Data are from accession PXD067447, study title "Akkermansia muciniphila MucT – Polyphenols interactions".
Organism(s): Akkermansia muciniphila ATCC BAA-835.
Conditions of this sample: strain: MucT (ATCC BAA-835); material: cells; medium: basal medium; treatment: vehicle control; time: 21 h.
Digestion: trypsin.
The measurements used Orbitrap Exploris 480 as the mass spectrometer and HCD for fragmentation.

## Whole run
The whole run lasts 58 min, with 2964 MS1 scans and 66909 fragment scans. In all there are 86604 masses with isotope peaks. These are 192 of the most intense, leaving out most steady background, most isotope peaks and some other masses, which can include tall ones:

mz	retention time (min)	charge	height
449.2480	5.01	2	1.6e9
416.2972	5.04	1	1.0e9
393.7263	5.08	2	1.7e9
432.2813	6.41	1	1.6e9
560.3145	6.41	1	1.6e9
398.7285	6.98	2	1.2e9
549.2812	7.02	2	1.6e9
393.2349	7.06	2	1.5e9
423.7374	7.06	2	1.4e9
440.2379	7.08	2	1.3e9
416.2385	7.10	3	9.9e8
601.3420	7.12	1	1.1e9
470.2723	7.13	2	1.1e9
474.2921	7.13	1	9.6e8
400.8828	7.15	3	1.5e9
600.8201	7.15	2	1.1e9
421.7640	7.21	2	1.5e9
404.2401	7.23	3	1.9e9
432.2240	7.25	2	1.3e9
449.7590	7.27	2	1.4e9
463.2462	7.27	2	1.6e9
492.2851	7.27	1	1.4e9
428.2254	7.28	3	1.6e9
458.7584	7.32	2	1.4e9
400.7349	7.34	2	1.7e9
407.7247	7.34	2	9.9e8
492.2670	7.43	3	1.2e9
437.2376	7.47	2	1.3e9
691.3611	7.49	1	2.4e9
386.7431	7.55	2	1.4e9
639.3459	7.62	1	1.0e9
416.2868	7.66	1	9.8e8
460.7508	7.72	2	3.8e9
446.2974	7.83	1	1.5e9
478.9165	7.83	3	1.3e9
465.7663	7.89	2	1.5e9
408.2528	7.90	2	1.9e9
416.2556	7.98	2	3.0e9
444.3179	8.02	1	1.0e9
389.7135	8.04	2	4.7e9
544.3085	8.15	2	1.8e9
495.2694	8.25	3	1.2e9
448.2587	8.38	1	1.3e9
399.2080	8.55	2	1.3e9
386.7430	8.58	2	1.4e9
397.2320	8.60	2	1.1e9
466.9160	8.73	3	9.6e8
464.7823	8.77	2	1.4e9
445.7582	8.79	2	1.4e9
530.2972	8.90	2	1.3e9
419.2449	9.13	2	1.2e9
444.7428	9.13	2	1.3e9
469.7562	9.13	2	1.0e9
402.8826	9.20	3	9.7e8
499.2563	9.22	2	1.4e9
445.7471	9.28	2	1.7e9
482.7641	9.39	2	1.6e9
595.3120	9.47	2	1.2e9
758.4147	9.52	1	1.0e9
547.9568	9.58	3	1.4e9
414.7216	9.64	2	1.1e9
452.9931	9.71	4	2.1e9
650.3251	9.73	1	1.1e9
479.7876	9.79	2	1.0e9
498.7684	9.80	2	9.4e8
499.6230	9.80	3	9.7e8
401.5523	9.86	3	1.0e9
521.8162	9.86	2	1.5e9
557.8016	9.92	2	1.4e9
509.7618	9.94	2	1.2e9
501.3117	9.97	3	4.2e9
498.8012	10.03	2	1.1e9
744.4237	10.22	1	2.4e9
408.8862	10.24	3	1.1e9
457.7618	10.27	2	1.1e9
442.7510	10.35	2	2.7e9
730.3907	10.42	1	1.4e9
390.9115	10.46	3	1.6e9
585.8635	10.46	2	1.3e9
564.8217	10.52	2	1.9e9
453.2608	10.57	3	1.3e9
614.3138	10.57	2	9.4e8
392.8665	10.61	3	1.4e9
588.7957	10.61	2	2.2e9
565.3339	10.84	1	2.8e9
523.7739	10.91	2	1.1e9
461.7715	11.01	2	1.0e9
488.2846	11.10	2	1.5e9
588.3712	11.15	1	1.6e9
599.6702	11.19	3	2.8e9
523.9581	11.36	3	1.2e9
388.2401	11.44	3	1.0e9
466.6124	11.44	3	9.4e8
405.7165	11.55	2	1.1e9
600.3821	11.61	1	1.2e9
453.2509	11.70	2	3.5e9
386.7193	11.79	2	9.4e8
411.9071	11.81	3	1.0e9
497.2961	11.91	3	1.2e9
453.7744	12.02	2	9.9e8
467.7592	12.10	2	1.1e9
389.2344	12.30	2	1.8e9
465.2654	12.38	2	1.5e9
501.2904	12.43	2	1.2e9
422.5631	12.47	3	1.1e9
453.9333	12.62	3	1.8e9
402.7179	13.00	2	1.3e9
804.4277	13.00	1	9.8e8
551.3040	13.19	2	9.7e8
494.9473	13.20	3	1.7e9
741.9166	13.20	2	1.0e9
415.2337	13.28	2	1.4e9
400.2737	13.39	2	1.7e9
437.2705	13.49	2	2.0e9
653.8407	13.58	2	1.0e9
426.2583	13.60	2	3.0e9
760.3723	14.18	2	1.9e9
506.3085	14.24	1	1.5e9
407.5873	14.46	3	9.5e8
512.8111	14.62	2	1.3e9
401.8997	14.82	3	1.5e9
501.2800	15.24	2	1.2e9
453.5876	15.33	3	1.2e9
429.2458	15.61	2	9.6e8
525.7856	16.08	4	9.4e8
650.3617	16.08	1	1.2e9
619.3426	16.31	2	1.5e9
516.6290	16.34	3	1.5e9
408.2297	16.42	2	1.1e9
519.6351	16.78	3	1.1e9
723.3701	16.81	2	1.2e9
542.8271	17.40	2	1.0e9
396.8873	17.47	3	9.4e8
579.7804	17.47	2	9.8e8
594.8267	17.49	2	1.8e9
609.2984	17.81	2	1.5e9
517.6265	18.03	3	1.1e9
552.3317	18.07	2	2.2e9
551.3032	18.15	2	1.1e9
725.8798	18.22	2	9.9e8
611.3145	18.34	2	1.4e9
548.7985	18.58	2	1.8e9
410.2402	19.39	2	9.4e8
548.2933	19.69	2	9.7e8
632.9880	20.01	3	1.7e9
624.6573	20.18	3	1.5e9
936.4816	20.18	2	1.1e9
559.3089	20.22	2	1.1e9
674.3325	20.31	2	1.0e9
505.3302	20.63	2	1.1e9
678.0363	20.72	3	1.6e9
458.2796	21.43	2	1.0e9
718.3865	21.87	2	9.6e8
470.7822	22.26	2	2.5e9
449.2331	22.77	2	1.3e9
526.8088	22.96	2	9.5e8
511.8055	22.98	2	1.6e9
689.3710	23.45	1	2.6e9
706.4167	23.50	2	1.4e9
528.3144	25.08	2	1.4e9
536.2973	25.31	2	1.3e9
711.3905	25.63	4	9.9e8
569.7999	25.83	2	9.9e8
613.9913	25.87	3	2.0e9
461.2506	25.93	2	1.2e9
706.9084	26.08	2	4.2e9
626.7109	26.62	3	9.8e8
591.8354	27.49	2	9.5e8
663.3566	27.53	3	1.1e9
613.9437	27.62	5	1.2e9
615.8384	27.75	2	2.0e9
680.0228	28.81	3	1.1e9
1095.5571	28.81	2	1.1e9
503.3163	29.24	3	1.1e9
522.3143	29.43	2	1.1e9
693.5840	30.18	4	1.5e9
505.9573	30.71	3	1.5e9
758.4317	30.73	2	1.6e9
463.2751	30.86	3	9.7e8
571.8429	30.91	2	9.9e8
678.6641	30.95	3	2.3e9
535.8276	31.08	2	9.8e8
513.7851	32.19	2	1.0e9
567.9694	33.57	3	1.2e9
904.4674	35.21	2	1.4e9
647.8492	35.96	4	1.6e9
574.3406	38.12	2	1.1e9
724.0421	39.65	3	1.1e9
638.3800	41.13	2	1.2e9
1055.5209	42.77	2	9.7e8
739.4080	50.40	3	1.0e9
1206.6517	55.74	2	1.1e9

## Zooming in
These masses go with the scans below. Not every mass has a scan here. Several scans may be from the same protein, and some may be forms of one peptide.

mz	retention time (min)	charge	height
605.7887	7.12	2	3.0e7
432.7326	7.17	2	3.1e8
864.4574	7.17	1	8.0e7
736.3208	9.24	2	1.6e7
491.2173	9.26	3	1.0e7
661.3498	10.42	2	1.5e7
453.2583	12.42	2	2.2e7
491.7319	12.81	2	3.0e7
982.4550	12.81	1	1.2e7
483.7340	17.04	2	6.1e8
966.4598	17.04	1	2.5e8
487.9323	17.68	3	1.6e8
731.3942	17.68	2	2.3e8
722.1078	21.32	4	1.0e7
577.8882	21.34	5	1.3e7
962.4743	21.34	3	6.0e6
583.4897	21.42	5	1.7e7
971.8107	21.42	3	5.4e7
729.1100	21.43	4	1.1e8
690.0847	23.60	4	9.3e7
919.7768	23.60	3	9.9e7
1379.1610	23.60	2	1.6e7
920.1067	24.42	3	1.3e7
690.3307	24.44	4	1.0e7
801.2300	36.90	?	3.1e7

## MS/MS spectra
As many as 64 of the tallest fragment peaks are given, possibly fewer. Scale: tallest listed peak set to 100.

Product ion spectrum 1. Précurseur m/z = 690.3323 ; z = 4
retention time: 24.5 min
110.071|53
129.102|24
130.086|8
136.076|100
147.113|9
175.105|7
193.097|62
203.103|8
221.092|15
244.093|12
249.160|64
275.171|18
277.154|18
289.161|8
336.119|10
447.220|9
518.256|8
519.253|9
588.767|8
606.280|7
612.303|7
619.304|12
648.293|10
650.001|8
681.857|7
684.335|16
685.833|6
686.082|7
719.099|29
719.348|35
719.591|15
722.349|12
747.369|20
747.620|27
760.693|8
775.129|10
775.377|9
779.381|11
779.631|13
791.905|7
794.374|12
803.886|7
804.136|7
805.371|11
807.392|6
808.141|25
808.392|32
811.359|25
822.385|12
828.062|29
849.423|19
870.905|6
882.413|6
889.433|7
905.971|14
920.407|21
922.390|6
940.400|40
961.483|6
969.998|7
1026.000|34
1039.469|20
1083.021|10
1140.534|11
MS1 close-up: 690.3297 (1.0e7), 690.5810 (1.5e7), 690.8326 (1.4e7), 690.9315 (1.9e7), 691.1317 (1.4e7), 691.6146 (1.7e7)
Best hit: LYTTDNPNVLRMEYKDDATAGN[Deamidated]GAK - 98%
Peak labels: y1-H2O at 129.102; y1-NH3 at 130.086; imm. Y at 136.076; y1 at 147.113; int. TT at 203.103; int. AGN[Deamidated] at 244.093; a2 at 249.160; y3 at 275.171; b2 at 277.154; y5 at 447.220; y6 at 518.256; y12 2+ at 606.280; y7 at 619.304; y19 3+ at 684.335; precursor-H2O 4+ at 685.833; precursor-NH3 4+ at 686.082; y20 3+ at 722.349; y21 3+ at 760.693; y22 3+ at 794.374; b7 at 805.371; y23 3+ at 828.062; y16 2+ at 870.905; y24 3+ at 882.413; y10 at 920.407; y19 2+ at 1026.000; y20 2+ at 1083.021; y21 2+ at 1140.534

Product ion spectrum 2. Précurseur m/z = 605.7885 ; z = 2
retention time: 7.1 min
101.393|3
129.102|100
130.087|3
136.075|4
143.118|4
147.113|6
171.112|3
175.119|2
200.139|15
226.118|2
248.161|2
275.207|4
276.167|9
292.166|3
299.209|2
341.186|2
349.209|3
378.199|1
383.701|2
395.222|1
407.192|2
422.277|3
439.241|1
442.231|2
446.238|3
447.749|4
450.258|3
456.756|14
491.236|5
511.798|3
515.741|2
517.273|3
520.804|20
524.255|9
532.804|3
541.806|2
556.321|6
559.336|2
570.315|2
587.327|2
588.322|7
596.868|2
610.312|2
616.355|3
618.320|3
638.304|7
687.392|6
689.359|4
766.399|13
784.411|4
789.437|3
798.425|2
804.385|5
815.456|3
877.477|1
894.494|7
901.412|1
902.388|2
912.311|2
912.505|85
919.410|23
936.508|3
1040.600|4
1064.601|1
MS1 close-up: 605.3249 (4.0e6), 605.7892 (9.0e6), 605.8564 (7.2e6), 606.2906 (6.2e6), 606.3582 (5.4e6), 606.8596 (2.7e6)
Best hit: YKDDATAGNGAK - 99%
Peak labels: y1-H2O at 129.102; y1-NH3 at 130.087; imm. Y at 136.075; y1 at 147.113; y2-H2O at 200.139; b2 at 292.166; b3 at 407.192; y5 at 446.238; y11-NH3 2+ at 515.741; y6 at 517.273; y11 2+ at 524.255; y7 at 618.320; y8 at 689.359; y9 at 804.385; y10-NH3 at 902.388; y10 at 919.410

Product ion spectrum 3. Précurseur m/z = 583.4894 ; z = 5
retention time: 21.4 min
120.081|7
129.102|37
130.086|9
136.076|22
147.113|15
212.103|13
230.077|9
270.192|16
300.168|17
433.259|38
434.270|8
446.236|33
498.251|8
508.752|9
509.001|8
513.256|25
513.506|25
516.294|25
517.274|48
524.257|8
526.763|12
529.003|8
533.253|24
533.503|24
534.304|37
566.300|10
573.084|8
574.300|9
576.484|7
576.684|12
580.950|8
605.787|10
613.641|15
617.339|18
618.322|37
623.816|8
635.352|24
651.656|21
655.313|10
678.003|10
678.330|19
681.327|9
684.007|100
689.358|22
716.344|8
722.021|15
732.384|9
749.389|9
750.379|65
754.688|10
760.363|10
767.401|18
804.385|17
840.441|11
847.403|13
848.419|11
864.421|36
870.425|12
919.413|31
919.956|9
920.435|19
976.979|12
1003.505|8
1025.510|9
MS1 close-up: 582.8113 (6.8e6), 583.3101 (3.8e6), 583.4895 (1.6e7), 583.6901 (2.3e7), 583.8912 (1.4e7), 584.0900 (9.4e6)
Against scan 2, the neutral mass is about 1702.85 Da heavier. Shared peaks include scan 2's y1, y5, y6, y7, y8, y9, y10 and y11 2+.
Best hit: RLYTTDNPNVLRMEYKDDATAGNGAK - 99%
Peak labels: y1-H2O at 129.102; y1-NH3 at 130.086; imm. Y at 136.076; y1 at 147.113; int. NP at 212.103; int. DN at 230.077; b2 at 270.192; b3 at 433.259; y5 at 446.236; b4-H2O at 516.294; y6 at 517.274; y11 2+ at 524.257; b4 at 534.304; y12 2+ at 605.787; y17 3+ at 613.641; b5-H2O at 617.339; y7 at 618.322; b5 at 635.352; y18 3+ at 651.656; y19 3+ at 684.007; y8 at 689.358; y20 3+ at 722.021; b6 at 750.379; y21 3+ at 760.363; y9 at 804.385; b7-NH3 at 847.403; b7 at 864.421; y16 2+ at 870.425; y10 at 919.413; y17 2+ at 919.956; y18 2+ at 976.979; y19 2+ at 1025.510

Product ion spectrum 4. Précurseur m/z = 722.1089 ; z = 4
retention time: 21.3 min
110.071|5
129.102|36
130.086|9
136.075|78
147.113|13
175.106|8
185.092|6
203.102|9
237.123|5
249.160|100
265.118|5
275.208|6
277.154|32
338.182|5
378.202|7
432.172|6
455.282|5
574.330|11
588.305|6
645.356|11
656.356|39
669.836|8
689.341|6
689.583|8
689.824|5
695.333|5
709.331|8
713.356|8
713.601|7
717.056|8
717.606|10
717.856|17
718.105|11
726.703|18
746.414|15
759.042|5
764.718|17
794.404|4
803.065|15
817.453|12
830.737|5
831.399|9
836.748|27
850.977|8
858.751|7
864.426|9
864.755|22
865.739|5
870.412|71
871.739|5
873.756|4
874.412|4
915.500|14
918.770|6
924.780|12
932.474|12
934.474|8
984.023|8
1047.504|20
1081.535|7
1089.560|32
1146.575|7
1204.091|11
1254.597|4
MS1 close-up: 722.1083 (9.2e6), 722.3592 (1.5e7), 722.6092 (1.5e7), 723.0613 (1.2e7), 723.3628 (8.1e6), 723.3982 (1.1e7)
Relative to scan 1, this peptide measures about 127.11 Da heavier. Recurring here: scan 1's b2 and y1. Shifted by that mass, divided by the ion's charge: scan 1's y5 to 574.330 (y6 here), y7 to 746.414 (y8 here), y10 to 1047.504 (y11 here), y12 2+ to 669.836 (y13 2+ here), y16 2+ to 934.474 (y17 2+ here).
Best hit: LYTTDNPNVLRMEYKDDATAGNGAKK - 99%
Peak labels: y1-H2O at 129.102; y1-NH3 at 130.086; imm. Y at 136.075; y1 at 147.113; int. TT-CO at 175.106; int. TT-H2O at 185.092; int. TT at 203.102; int. YT-CO at 237.123; a2 at 249.160; int. YT at 265.118; y2 at 275.208; b2 at 277.154; b3 at 378.202; int. TTDN at 432.172; y6 at 574.330; y12 2+ at 588.305; y13 2+ at 669.836; precursor-H2O 4+ at 717.606; precursor-NH3 4+ at 717.856; precursor-NH3 4+ M+1 at 718.105; y20 3+ at 726.703; y8 at 746.414; y21 3+ at 764.718; y22 3+ at 803.065; y9 at 817.453; y23 3+ at 836.748; y25 3+ at 924.780; y10 at 932.474; y17 2+ at 934.474; y11 at 1047.504; y20 2+ at 1089.560; y21 2+ at 1146.575; y22 2+ at 1204.091; y23 2+ at 1254.597

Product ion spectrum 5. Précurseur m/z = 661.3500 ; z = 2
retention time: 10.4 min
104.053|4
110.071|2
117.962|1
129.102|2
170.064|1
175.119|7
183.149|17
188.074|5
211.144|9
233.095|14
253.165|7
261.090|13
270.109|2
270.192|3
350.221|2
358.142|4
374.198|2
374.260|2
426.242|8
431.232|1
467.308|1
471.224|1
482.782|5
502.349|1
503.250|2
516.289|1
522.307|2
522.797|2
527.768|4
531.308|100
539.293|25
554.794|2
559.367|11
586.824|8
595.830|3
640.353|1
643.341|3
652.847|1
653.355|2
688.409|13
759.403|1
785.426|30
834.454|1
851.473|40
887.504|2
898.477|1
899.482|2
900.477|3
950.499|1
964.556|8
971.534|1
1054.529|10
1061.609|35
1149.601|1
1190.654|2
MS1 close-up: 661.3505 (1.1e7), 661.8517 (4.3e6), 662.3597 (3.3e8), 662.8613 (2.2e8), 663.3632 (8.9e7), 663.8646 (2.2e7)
Best hit: MEPIYEGKAKR - 99%
Peak labels: imm. M at 104.053; y1 at 175.119; int. PI-CO at 183.149; int. PI at 211.144; a2 at 233.095; b2 at 261.090; b3 at 358.142; y7 2+ at 426.242; b4 at 471.224; y8 2+ at 482.782; y4 at 502.349; int. EPIY at 503.250; y9-H2O 2+ at 522.307; y9-NH3 2+ at 522.797; y9 2+ at 531.308; y5 at 559.367; y10-H2O 2+ at 586.824; y10 2+ at 595.830; y6 at 688.409; y7 at 851.473; y8 at 964.556; y9 at 1061.609; y10 at 1190.654

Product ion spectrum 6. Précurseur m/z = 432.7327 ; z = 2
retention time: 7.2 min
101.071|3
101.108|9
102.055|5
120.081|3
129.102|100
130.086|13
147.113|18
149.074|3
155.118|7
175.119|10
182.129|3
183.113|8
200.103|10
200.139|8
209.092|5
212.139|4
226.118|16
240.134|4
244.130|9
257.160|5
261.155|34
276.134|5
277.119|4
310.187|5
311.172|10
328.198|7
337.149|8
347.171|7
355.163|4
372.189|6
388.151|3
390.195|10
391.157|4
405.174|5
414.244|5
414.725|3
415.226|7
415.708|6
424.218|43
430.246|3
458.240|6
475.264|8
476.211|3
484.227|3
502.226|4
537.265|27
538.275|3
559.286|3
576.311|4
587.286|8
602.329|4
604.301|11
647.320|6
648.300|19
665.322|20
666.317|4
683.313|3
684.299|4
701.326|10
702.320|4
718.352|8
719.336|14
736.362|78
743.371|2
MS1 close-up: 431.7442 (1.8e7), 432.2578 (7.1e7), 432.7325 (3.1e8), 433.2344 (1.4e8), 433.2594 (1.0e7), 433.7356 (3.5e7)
Best hit: KAQFENK - 99%
Peak labels: imm. Q at 101.071; a1 at 101.108; imm. E at 102.055; imm. F at 120.081; y1-H2O at 129.102; y1-NH3 at 130.086; y1 at 147.113; b2-H2O at 182.129; b2-NH3 at 183.113; int. AQ at 200.103; b2 at 200.139; y2-NH3 at 244.130; y2 at 261.155; int. QF at 276.134; int. FE at 277.119; b3-H2O at 310.187; b3-NH3 at 311.172; b3 at 328.198; int. AQF at 347.171; y3-H2O at 372.189; y3 at 390.195; int. QFE at 405.174; precursor-NH3 2+ at 424.218; b4-NH3 at 458.240; b4 at 475.264; int. AQFE at 476.211; y4 at 537.265; a5 at 576.311; b5-NH3 at 587.286; b5 at 604.301; y5-H2O at 647.320; y5-NH3 at 648.300; y5 at 665.322; b6-NH3 at 701.326; b6 at 718.352; y6-NH3 at 719.336; y6 at 736.362

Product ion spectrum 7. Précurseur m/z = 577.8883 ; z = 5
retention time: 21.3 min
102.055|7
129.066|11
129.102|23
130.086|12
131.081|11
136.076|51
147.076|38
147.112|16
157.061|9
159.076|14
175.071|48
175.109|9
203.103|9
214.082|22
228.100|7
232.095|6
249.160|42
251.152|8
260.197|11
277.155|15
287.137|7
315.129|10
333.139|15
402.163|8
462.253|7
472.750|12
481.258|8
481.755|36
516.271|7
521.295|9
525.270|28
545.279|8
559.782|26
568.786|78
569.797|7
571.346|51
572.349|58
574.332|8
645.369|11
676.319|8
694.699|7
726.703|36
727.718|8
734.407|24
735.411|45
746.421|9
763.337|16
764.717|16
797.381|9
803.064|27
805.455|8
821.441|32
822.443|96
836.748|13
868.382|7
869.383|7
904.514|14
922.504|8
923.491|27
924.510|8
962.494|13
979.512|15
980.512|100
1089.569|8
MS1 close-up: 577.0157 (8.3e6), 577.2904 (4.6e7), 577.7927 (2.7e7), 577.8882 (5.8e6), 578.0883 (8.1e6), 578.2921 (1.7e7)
Same neutral mass as scan 4, at another charge and at about the same time. Recurring here: that scan's y1, y6, y8, y20 2+, y20 3+, y21 3+, y22 3+ and y23 3+.
Best hit: LYTTDNPNVLRMEYKDDATAGNGAKK - 90%
Peak labels: imm. E at 102.055; y1-H2O at 129.102; y1-NH3 at 130.086; imm. Y at 136.076; y1 at 147.112; a2 at 249.160; b2 at 277.155; y6 at 574.332; y7 at 645.369; y20 3+ at 726.703; y8 at 746.421; y21 3+ at 764.717; y22 3+ at 803.064; y23 3+ at 836.748; y20 2+ at 1089.569
Probable co-eluting peptide: SSGTSYPDVLK [z=2] - b2 at 175.071; b3 at 232.095; y2 at 260.197; b4 at 333.139; y5 at 571.346; y6 at 734.407; y7 at 821.441; y9 at 979.512

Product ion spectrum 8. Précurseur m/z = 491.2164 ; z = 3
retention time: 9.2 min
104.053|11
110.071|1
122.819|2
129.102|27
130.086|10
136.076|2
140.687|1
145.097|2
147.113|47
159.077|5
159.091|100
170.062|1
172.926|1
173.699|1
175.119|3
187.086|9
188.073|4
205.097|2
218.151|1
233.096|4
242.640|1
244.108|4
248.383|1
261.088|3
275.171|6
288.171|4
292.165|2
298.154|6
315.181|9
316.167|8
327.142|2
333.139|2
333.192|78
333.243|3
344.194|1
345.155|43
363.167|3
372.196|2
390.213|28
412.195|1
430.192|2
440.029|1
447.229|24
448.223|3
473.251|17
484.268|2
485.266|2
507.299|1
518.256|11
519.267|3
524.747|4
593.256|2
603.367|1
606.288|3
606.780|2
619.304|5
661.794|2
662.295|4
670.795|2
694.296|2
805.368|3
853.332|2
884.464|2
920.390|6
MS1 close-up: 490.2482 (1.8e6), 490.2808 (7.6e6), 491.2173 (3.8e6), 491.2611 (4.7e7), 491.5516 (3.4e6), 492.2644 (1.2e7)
Against scan 1, this peptide measures about 1286.67 Da lighter. The peaks in common include scan 1's y1, y3, y5, y6, y7, y10 and y12 2+.
Best hit: MEYKDDATAGN[Deamidated]GAK - 95%
Peak labels: imm. M at 104.053; y1-H2O at 129.102; y1-NH3 at 130.086; imm. Y at 136.076; y1 at 147.113; y4-NH3 2+ at 187.086; y2 at 218.151; a2 at 233.096; b2 at 261.088; y3 at 275.171; y5-NH3 at 430.192; y5 at 447.229; y6 at 518.256; y11 2+ at 524.747; y12 2+ at 606.288; y7 at 619.304; y13-H2O 2+ at 661.794; y13-NH3 2+ at 662.295; y13 2+ at 670.795; y9 at 805.368; b7 at 853.332; y10 at 920.390

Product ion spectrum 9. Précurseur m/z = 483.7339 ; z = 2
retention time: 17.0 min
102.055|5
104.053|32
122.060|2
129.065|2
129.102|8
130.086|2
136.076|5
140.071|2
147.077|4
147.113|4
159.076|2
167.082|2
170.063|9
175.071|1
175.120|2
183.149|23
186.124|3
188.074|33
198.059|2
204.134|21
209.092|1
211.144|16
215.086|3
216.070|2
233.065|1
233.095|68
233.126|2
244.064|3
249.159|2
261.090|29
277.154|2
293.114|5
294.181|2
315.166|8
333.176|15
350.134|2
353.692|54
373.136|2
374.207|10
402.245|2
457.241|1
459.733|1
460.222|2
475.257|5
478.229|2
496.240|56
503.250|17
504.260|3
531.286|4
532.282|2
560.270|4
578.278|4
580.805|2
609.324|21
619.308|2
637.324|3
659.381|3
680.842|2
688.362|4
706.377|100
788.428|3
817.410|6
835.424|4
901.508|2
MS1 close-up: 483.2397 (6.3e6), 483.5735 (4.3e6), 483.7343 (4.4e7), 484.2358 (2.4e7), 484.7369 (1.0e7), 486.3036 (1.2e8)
Relative to scan 5, the neutral mass is about 355.23 Da lighter. Recurring here: that scan's b2. Shifted by that mass: that scan's y4 to 147.113 (y1 here), y5 to 204.134 (y2 here), y6 to 333.176 (y3 here), y7 to 496.240 (y4 here), y8 to 609.324 (y5 here).
Best hit: MEPIYEGK - 99%
Peak labels: imm. E at 102.055; imm. M at 104.053; y1-H2O at 129.102; y1-NH3 at 130.086; imm. Y at 136.076; y1 at 147.113; int. PI-CO at 183.149; y2-H2O at 186.124; y2 at 204.134; int. PI at 211.144; a2 at 233.095; int. IY-CO at 249.159; b2 at 261.090; int. IY at 277.154; int. YE at 293.114; y3-H2O at 315.166; y3 at 333.176; int. YEG at 350.134; y6 2+ at 353.692; int. PIY at 374.207; y4-H2O at 478.229; y4 at 496.240; int. EPIY at 503.250; int. PIYEG at 560.270; y5 at 609.324; y6-H2O at 688.362; y6 at 706.377; y7-H2O at 817.410; y7 at 835.424
Probable co-eluting peptide: SSNEELEKELNR [z=3] - b2 at 175.071; y1 at 175.120; y3 at 402.245; y4 at 531.286; y5 at 659.381; y6 at 788.428; y7 at 901.508

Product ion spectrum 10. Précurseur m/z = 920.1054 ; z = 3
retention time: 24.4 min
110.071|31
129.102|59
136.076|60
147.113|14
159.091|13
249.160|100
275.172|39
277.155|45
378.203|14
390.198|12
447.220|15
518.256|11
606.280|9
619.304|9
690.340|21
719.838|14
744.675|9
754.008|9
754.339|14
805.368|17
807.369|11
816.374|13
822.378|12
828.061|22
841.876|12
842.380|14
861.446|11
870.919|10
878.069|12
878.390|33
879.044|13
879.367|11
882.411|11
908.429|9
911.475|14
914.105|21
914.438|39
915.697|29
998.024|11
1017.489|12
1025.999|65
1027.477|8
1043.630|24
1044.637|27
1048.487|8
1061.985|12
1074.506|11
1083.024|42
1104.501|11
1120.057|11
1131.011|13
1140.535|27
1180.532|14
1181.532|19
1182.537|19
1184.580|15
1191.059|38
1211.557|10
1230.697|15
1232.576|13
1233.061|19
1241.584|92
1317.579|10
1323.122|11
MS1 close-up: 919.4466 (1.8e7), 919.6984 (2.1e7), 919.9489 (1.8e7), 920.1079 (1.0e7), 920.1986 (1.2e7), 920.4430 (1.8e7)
Same neutral mass as scan 1, in a different charge state and at about the same time. Shared peaks include that scan's y7, y12 2+, y16 2+, y19 2+, y20 2+, y21 2+, y23 3+ and y24 3+.
Best hit: LYTTDNPNVLRMEYKDDATAGN[Deamidated]GAK - 99%
Peak labels: y1-H2O at 129.102; imm. Y at 136.076; y1 at 147.113; a2 at 249.160; y3 at 275.172; b2 at 277.155; b3 at 378.203; y4 at 390.198; y5 at 447.220; y6 at 518.256; y12 2+ at 606.280; y7 at 619.304; y8 at 690.340; b7 at 805.368; y23 3+ at 828.061; y16 2+ at 870.919; y24 3+ at 882.411; precursor-H2O 3+ at 914.105; precursor-NH3 3+ at 914.438; y19-NH3 2+ at 1017.489; y19 2+ at 1025.999; y11 at 1048.487; b18-NH3 2+ at 1061.985; y20-NH3 2+ at 1074.506; y20 2+ at 1083.024; y21 2+ at 1140.535; y22-NH3 2+ at 1182.537; y22 2+ at 1191.059; y12 at 1211.557; y23-H2O 2+ at 1232.576; y23-NH3 2+ at 1233.061; y23 2+ at 1241.584; y24 2+ at 1323.122

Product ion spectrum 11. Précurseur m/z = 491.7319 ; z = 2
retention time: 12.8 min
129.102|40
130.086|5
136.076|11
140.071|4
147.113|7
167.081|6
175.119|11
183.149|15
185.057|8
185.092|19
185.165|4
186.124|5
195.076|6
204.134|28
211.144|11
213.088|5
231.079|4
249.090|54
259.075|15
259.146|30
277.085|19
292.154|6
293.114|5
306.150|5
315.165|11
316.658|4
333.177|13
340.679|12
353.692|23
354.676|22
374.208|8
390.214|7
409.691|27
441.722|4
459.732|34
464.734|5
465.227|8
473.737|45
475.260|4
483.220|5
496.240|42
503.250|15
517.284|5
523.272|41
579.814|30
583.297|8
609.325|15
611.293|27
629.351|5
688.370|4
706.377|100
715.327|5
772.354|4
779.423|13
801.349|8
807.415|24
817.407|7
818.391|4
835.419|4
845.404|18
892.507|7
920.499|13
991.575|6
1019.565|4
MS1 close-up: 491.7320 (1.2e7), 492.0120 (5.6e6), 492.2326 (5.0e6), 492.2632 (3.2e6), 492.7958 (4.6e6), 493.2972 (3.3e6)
Against scan 9, the neutral mass is about 16.00 Da heavier. Recurring here: scan 9's y1, y2, y3, y4, y5, y6, y6 2+ and y7. Shifted by that mass: scan 9's b2 to 277.085.
Best hit: M[Oxidation]EPIYEGK - 99%
Peak labels: y1-H2O at 129.102; y1-NH3 at 130.086; imm. Y at 136.076; y1 at 147.113; y2-H2O at 186.124; y2 at 204.134; b2-CH4SO at 213.088; a2 at 249.090; b2-H2O at 259.075; b2 at 277.085; y3-H2O at 315.165; y3 at 333.177; y6 2+ at 353.692; int. PIY at 374.208; precursor-CH4SO 2+ at 459.732; precursor-NH3 2+ at 483.220; y4 at 496.240; int. EPIY at 503.250; y5 at 609.325; y6-H2O at 688.370; y6 at 706.377; b6-CH4SO at 715.327; b7-CH4SO at 772.354; y7-H2O at 817.407; y7-NH3 at 818.391; y7 at 835.419
Probable co-eluting peptide: YYRGAPVLVKGEDGRER [z=4] - y1 at 175.119; y4 at 517.284; b5 at 611.293; b7 at 807.415; b8 at 920.499; b9 at 1019.565

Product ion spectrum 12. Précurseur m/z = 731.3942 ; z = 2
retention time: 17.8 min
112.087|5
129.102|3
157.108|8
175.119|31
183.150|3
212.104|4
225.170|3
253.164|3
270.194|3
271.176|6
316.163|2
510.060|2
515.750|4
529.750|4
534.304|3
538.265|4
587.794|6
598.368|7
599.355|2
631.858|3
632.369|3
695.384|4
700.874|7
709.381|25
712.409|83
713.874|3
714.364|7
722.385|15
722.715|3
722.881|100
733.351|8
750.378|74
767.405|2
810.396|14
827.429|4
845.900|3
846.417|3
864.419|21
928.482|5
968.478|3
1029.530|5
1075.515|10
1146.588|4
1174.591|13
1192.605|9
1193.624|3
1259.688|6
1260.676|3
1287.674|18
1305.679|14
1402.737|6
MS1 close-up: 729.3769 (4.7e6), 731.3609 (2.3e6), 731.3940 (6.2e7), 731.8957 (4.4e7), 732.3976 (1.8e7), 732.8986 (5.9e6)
Compared with scan 3, this peptide measures about 1451.64 Da lighter. Shared peaks include that scan's b2, b4, b6 and b7.
Best hit: RLYTTDNPNVLR - 99%
Peak labels: imm. R-NH3 at 112.087; y1-H2O at 157.108; y1 at 175.119; int. NP at 212.104; b2-NH3 at 253.164; b2 at 270.194; y2-NH3 at 271.176; b9-NH3 2+ at 529.750; b4 at 534.304; b9 2+ at 538.265; b10 2+ at 587.794; y5 at 598.368; y6-NH3 at 695.384; y6 at 712.409; precursor-H2O 2+ at 722.385; precursor-NH3 2+ at 722.881; b6-NH3 at 733.351; b6 at 750.378; y7 at 827.429; b7-H2O at 846.417; b7 at 864.419; y8 at 928.482; y9 at 1029.530; b9 at 1075.515; a10 at 1146.588; b10 at 1174.591; y10 at 1192.605; b11 at 1287.674; y11 at 1305.679

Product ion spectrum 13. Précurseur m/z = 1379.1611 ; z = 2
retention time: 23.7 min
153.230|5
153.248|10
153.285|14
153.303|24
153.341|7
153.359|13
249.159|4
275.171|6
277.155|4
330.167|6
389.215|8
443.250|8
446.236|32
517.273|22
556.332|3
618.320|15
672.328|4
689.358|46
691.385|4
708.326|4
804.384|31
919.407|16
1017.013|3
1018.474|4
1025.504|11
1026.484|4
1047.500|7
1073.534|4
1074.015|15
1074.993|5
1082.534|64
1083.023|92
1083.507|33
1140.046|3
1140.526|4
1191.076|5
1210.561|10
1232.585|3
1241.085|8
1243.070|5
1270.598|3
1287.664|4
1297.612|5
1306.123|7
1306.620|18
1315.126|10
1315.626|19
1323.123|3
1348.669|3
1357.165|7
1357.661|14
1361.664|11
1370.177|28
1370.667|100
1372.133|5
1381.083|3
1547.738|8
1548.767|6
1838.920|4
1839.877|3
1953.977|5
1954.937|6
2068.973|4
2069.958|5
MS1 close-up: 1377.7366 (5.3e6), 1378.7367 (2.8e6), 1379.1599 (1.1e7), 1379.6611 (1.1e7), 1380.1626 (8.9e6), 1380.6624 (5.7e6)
Relative to scan 10, this peptide measures about 0.99 Da lighter. Recurring here: that scan's b2 and y3. Shifted by that mass: scan 10's y4 to 389.215, y5 to 446.236, y6 to 517.273, y7 to 618.320, y8 to 689.358.
Best hit: LYTTDNPNVLRMEYKDDATAGNGAK - 99%
Peak labels: a2 at 249.159; y3 at 275.171; b2 at 277.155; y4 at 389.215; y5 at 446.236; y6 at 517.273; y7 at 618.320; y8-NH3 at 672.328; y8 at 689.358; b6 at 708.326; y9 at 804.384; b8 at 919.407; b9 at 1018.474; y19 2+ at 1025.504; b17-NH3 2+ at 1026.484; y11 at 1047.500; y20-H2O 2+ at 1073.534; y20-NH3 2+ at 1074.015; y20 2+ at 1082.534; y21 2+ at 1140.046; y12 at 1210.561; y23-NH3 2+ at 1232.585; y23 2+ at 1241.085; b23 2+ at 1270.598; b11 at 1287.664; b24-NH3 2+ at 1297.612; b24 2+ at 1306.123; b24 2+ M+1 at 1306.620; precursor-H2O 2+ at 1370.177; precursor-NH3 2+ at 1370.667; b13 at 1547.738; b15 at 1838.920; b17 at 2068.973

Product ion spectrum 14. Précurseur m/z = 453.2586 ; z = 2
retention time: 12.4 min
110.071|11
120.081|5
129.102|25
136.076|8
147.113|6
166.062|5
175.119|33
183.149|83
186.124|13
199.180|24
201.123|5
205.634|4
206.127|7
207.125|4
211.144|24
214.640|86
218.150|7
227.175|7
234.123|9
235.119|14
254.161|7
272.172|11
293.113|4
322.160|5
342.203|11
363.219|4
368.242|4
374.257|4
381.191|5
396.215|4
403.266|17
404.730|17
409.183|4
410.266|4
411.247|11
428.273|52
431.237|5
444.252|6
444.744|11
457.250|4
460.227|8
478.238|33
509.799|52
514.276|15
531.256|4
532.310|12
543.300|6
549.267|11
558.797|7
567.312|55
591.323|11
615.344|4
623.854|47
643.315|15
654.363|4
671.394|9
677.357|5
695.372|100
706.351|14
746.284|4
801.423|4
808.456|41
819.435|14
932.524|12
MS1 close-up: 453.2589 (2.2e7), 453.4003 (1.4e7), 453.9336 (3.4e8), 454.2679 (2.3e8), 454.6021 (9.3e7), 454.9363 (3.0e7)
Best hit: PIYEGKAK - 99%
Peak labels: y1-H2O at 129.102; imm. Y at 136.076; y1 at 147.113; a2 at 183.149; y2-NH3 at 201.123; b2 at 211.144; y2 at 218.150; y7-NH3 2+ at 396.215; y4 at 403.266; y7 2+ at 404.730; precursor-H2O 2+ at 444.252; precursor-NH3 2+ at 444.744; y5 at 532.310; y6-H2O at 677.357; y6 at 695.372; y7 at 808.456

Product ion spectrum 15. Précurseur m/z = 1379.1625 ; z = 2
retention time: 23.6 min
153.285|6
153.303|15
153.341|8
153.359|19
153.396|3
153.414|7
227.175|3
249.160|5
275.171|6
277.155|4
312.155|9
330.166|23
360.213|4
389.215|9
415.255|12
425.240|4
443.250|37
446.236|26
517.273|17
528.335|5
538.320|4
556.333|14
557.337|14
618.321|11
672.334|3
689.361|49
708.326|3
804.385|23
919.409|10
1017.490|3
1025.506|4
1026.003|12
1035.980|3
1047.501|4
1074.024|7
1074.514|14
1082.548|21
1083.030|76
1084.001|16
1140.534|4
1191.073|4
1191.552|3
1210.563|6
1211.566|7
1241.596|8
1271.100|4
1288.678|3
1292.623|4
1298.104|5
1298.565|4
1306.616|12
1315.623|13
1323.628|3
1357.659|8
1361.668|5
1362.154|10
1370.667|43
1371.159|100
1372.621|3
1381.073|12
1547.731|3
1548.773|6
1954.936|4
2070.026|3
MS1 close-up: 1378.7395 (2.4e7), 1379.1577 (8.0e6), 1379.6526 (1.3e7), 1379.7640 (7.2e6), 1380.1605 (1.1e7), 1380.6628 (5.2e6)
The same precursor as scan 13 and at about the same time. The peaks in common include that scan's y5, y6, y7, y8, y9, y11, y12 and y19 2+.
Best hit: LYTTDNPNVLRMEYKDDATAGNGAK - 99%
Peak labels: a2 at 249.160; y3 at 275.171; b2 at 277.155; y4 at 389.215; y5 at 446.236; y6 at 517.273; y7 at 618.321; y8-NH3 at 672.334; y8 at 689.361; b6 at 708.326; y9 at 804.385; b8 at 919.409; y19 2+ at 1025.506; y11 at 1047.501; y12 at 1210.563; y12 M+1 at 1211.566

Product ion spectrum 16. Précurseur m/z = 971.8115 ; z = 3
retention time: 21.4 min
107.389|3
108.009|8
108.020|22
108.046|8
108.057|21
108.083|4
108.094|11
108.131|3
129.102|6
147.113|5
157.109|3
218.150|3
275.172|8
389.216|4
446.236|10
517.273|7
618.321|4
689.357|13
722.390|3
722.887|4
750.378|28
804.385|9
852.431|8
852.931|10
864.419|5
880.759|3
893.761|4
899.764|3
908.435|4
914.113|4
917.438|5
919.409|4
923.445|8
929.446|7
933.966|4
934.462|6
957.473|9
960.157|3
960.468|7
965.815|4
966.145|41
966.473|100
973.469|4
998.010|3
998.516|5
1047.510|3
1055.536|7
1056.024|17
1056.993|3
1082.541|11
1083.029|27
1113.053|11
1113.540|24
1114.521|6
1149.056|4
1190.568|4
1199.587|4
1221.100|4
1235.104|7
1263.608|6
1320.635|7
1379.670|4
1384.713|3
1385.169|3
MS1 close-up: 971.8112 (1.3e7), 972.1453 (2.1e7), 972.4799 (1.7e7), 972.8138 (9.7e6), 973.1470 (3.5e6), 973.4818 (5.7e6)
The same neutral mass as scan 3, at another charge and at about the same time. Shared peaks include scan 3's b7, y1, y5, y6, y7, y8, y9 and y10.
Best hit: RLYTTDNPNVLRMEYKDDATAGNGAK - 99%
Peak labels: y1-H2O at 129.102; y1 at 147.113; y2 at 218.150; y3 at 275.172; y4 at 389.216; y5 at 446.236; y6 at 517.273; y7 at 618.321; y8 at 689.357; b12 2+ at 722.390; b12 2+ M+1 at 722.887; b6 at 750.378; y9 at 804.385; b14 2+ at 852.431; b14 2+ M+1 at 852.931; b7 at 864.419; y10 at 919.409; b15 2+ at 933.966; b15 2+ M+1 at 934.462; precursor-H2O 3+ at 965.815; precursor-NH3 3+ at 966.145; precursor-NH3 3+ M+1 at 966.473; b16 2+ at 998.010; b16 2+ M+1 at 998.516; y11 at 1047.510; y22 2+ at 1190.568

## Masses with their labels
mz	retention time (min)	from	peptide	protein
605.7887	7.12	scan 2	YKDDATAGNGAK	purC
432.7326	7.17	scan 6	KAQFENK	purC
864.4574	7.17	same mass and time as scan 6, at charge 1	KAQFENK	purC
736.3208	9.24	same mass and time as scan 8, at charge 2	MEYKDDATAGN[Deamidated]GAK	purC
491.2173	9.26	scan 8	MEYKDDATAGN[Deamidated]GAK	purC
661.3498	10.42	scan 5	MEPIYEGKAKR	purC
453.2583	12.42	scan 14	PIYEGKAK	purC
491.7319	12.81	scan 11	M[Oxidation]EPIYEGK	purC
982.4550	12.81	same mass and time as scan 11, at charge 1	M[Oxidation]EPIYEGK	purC
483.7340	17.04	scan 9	MEPIYEGK	purC
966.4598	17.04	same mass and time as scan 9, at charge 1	MEPIYEGK	purC
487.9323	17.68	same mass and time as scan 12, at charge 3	RLYTTDNPNVLR	purC
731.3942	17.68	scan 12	RLYTTDNPNVLR	purC
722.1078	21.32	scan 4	LYTTDNPNVLRMEYKDDATAGNGAKK	purC
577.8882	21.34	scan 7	LYTTDNPNVLRMEYKDDATAGNGAKK	purC
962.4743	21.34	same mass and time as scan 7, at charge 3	LYTTDNPNVLRMEYKDDATAGNGAKK	purC
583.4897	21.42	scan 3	RLYTTDNPNVLRMEYKDDATAGNGAK	purC
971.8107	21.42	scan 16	RLYTTDNPNVLRMEYKDDATAGNGAK	purC
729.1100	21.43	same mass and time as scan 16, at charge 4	RLYTTDNPNVLRMEYKDDATAGNGAK	purC
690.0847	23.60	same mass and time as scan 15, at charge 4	LYTTDNPNVLRMEYKDDATAGNGAK	purC
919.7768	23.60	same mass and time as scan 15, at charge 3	LYTTDNPNVLRMEYKDDATAGNGAK	purC
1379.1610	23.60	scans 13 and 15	LYTTDNPNVLRMEYKDDATAGNGAK	purC
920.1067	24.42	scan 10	LYTTDNPNVLRMEYKDDATAGN[Deamidated]GAK	purC
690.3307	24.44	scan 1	LYTTDNPNVLRMEYKDDATAGN[Deamidated]GAK	purC
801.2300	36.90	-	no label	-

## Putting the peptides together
- Scans 1, 2, 3, 4, 5, 6, 7, 8, 9, 10, 11, 12, 13, 14, 15 and 16: 10 peptides of Phosphoribosylaminoimidazole-succinocarboxamide synthase (purC, B2UP00). These scans cover residues 1-43 of its 236 residues.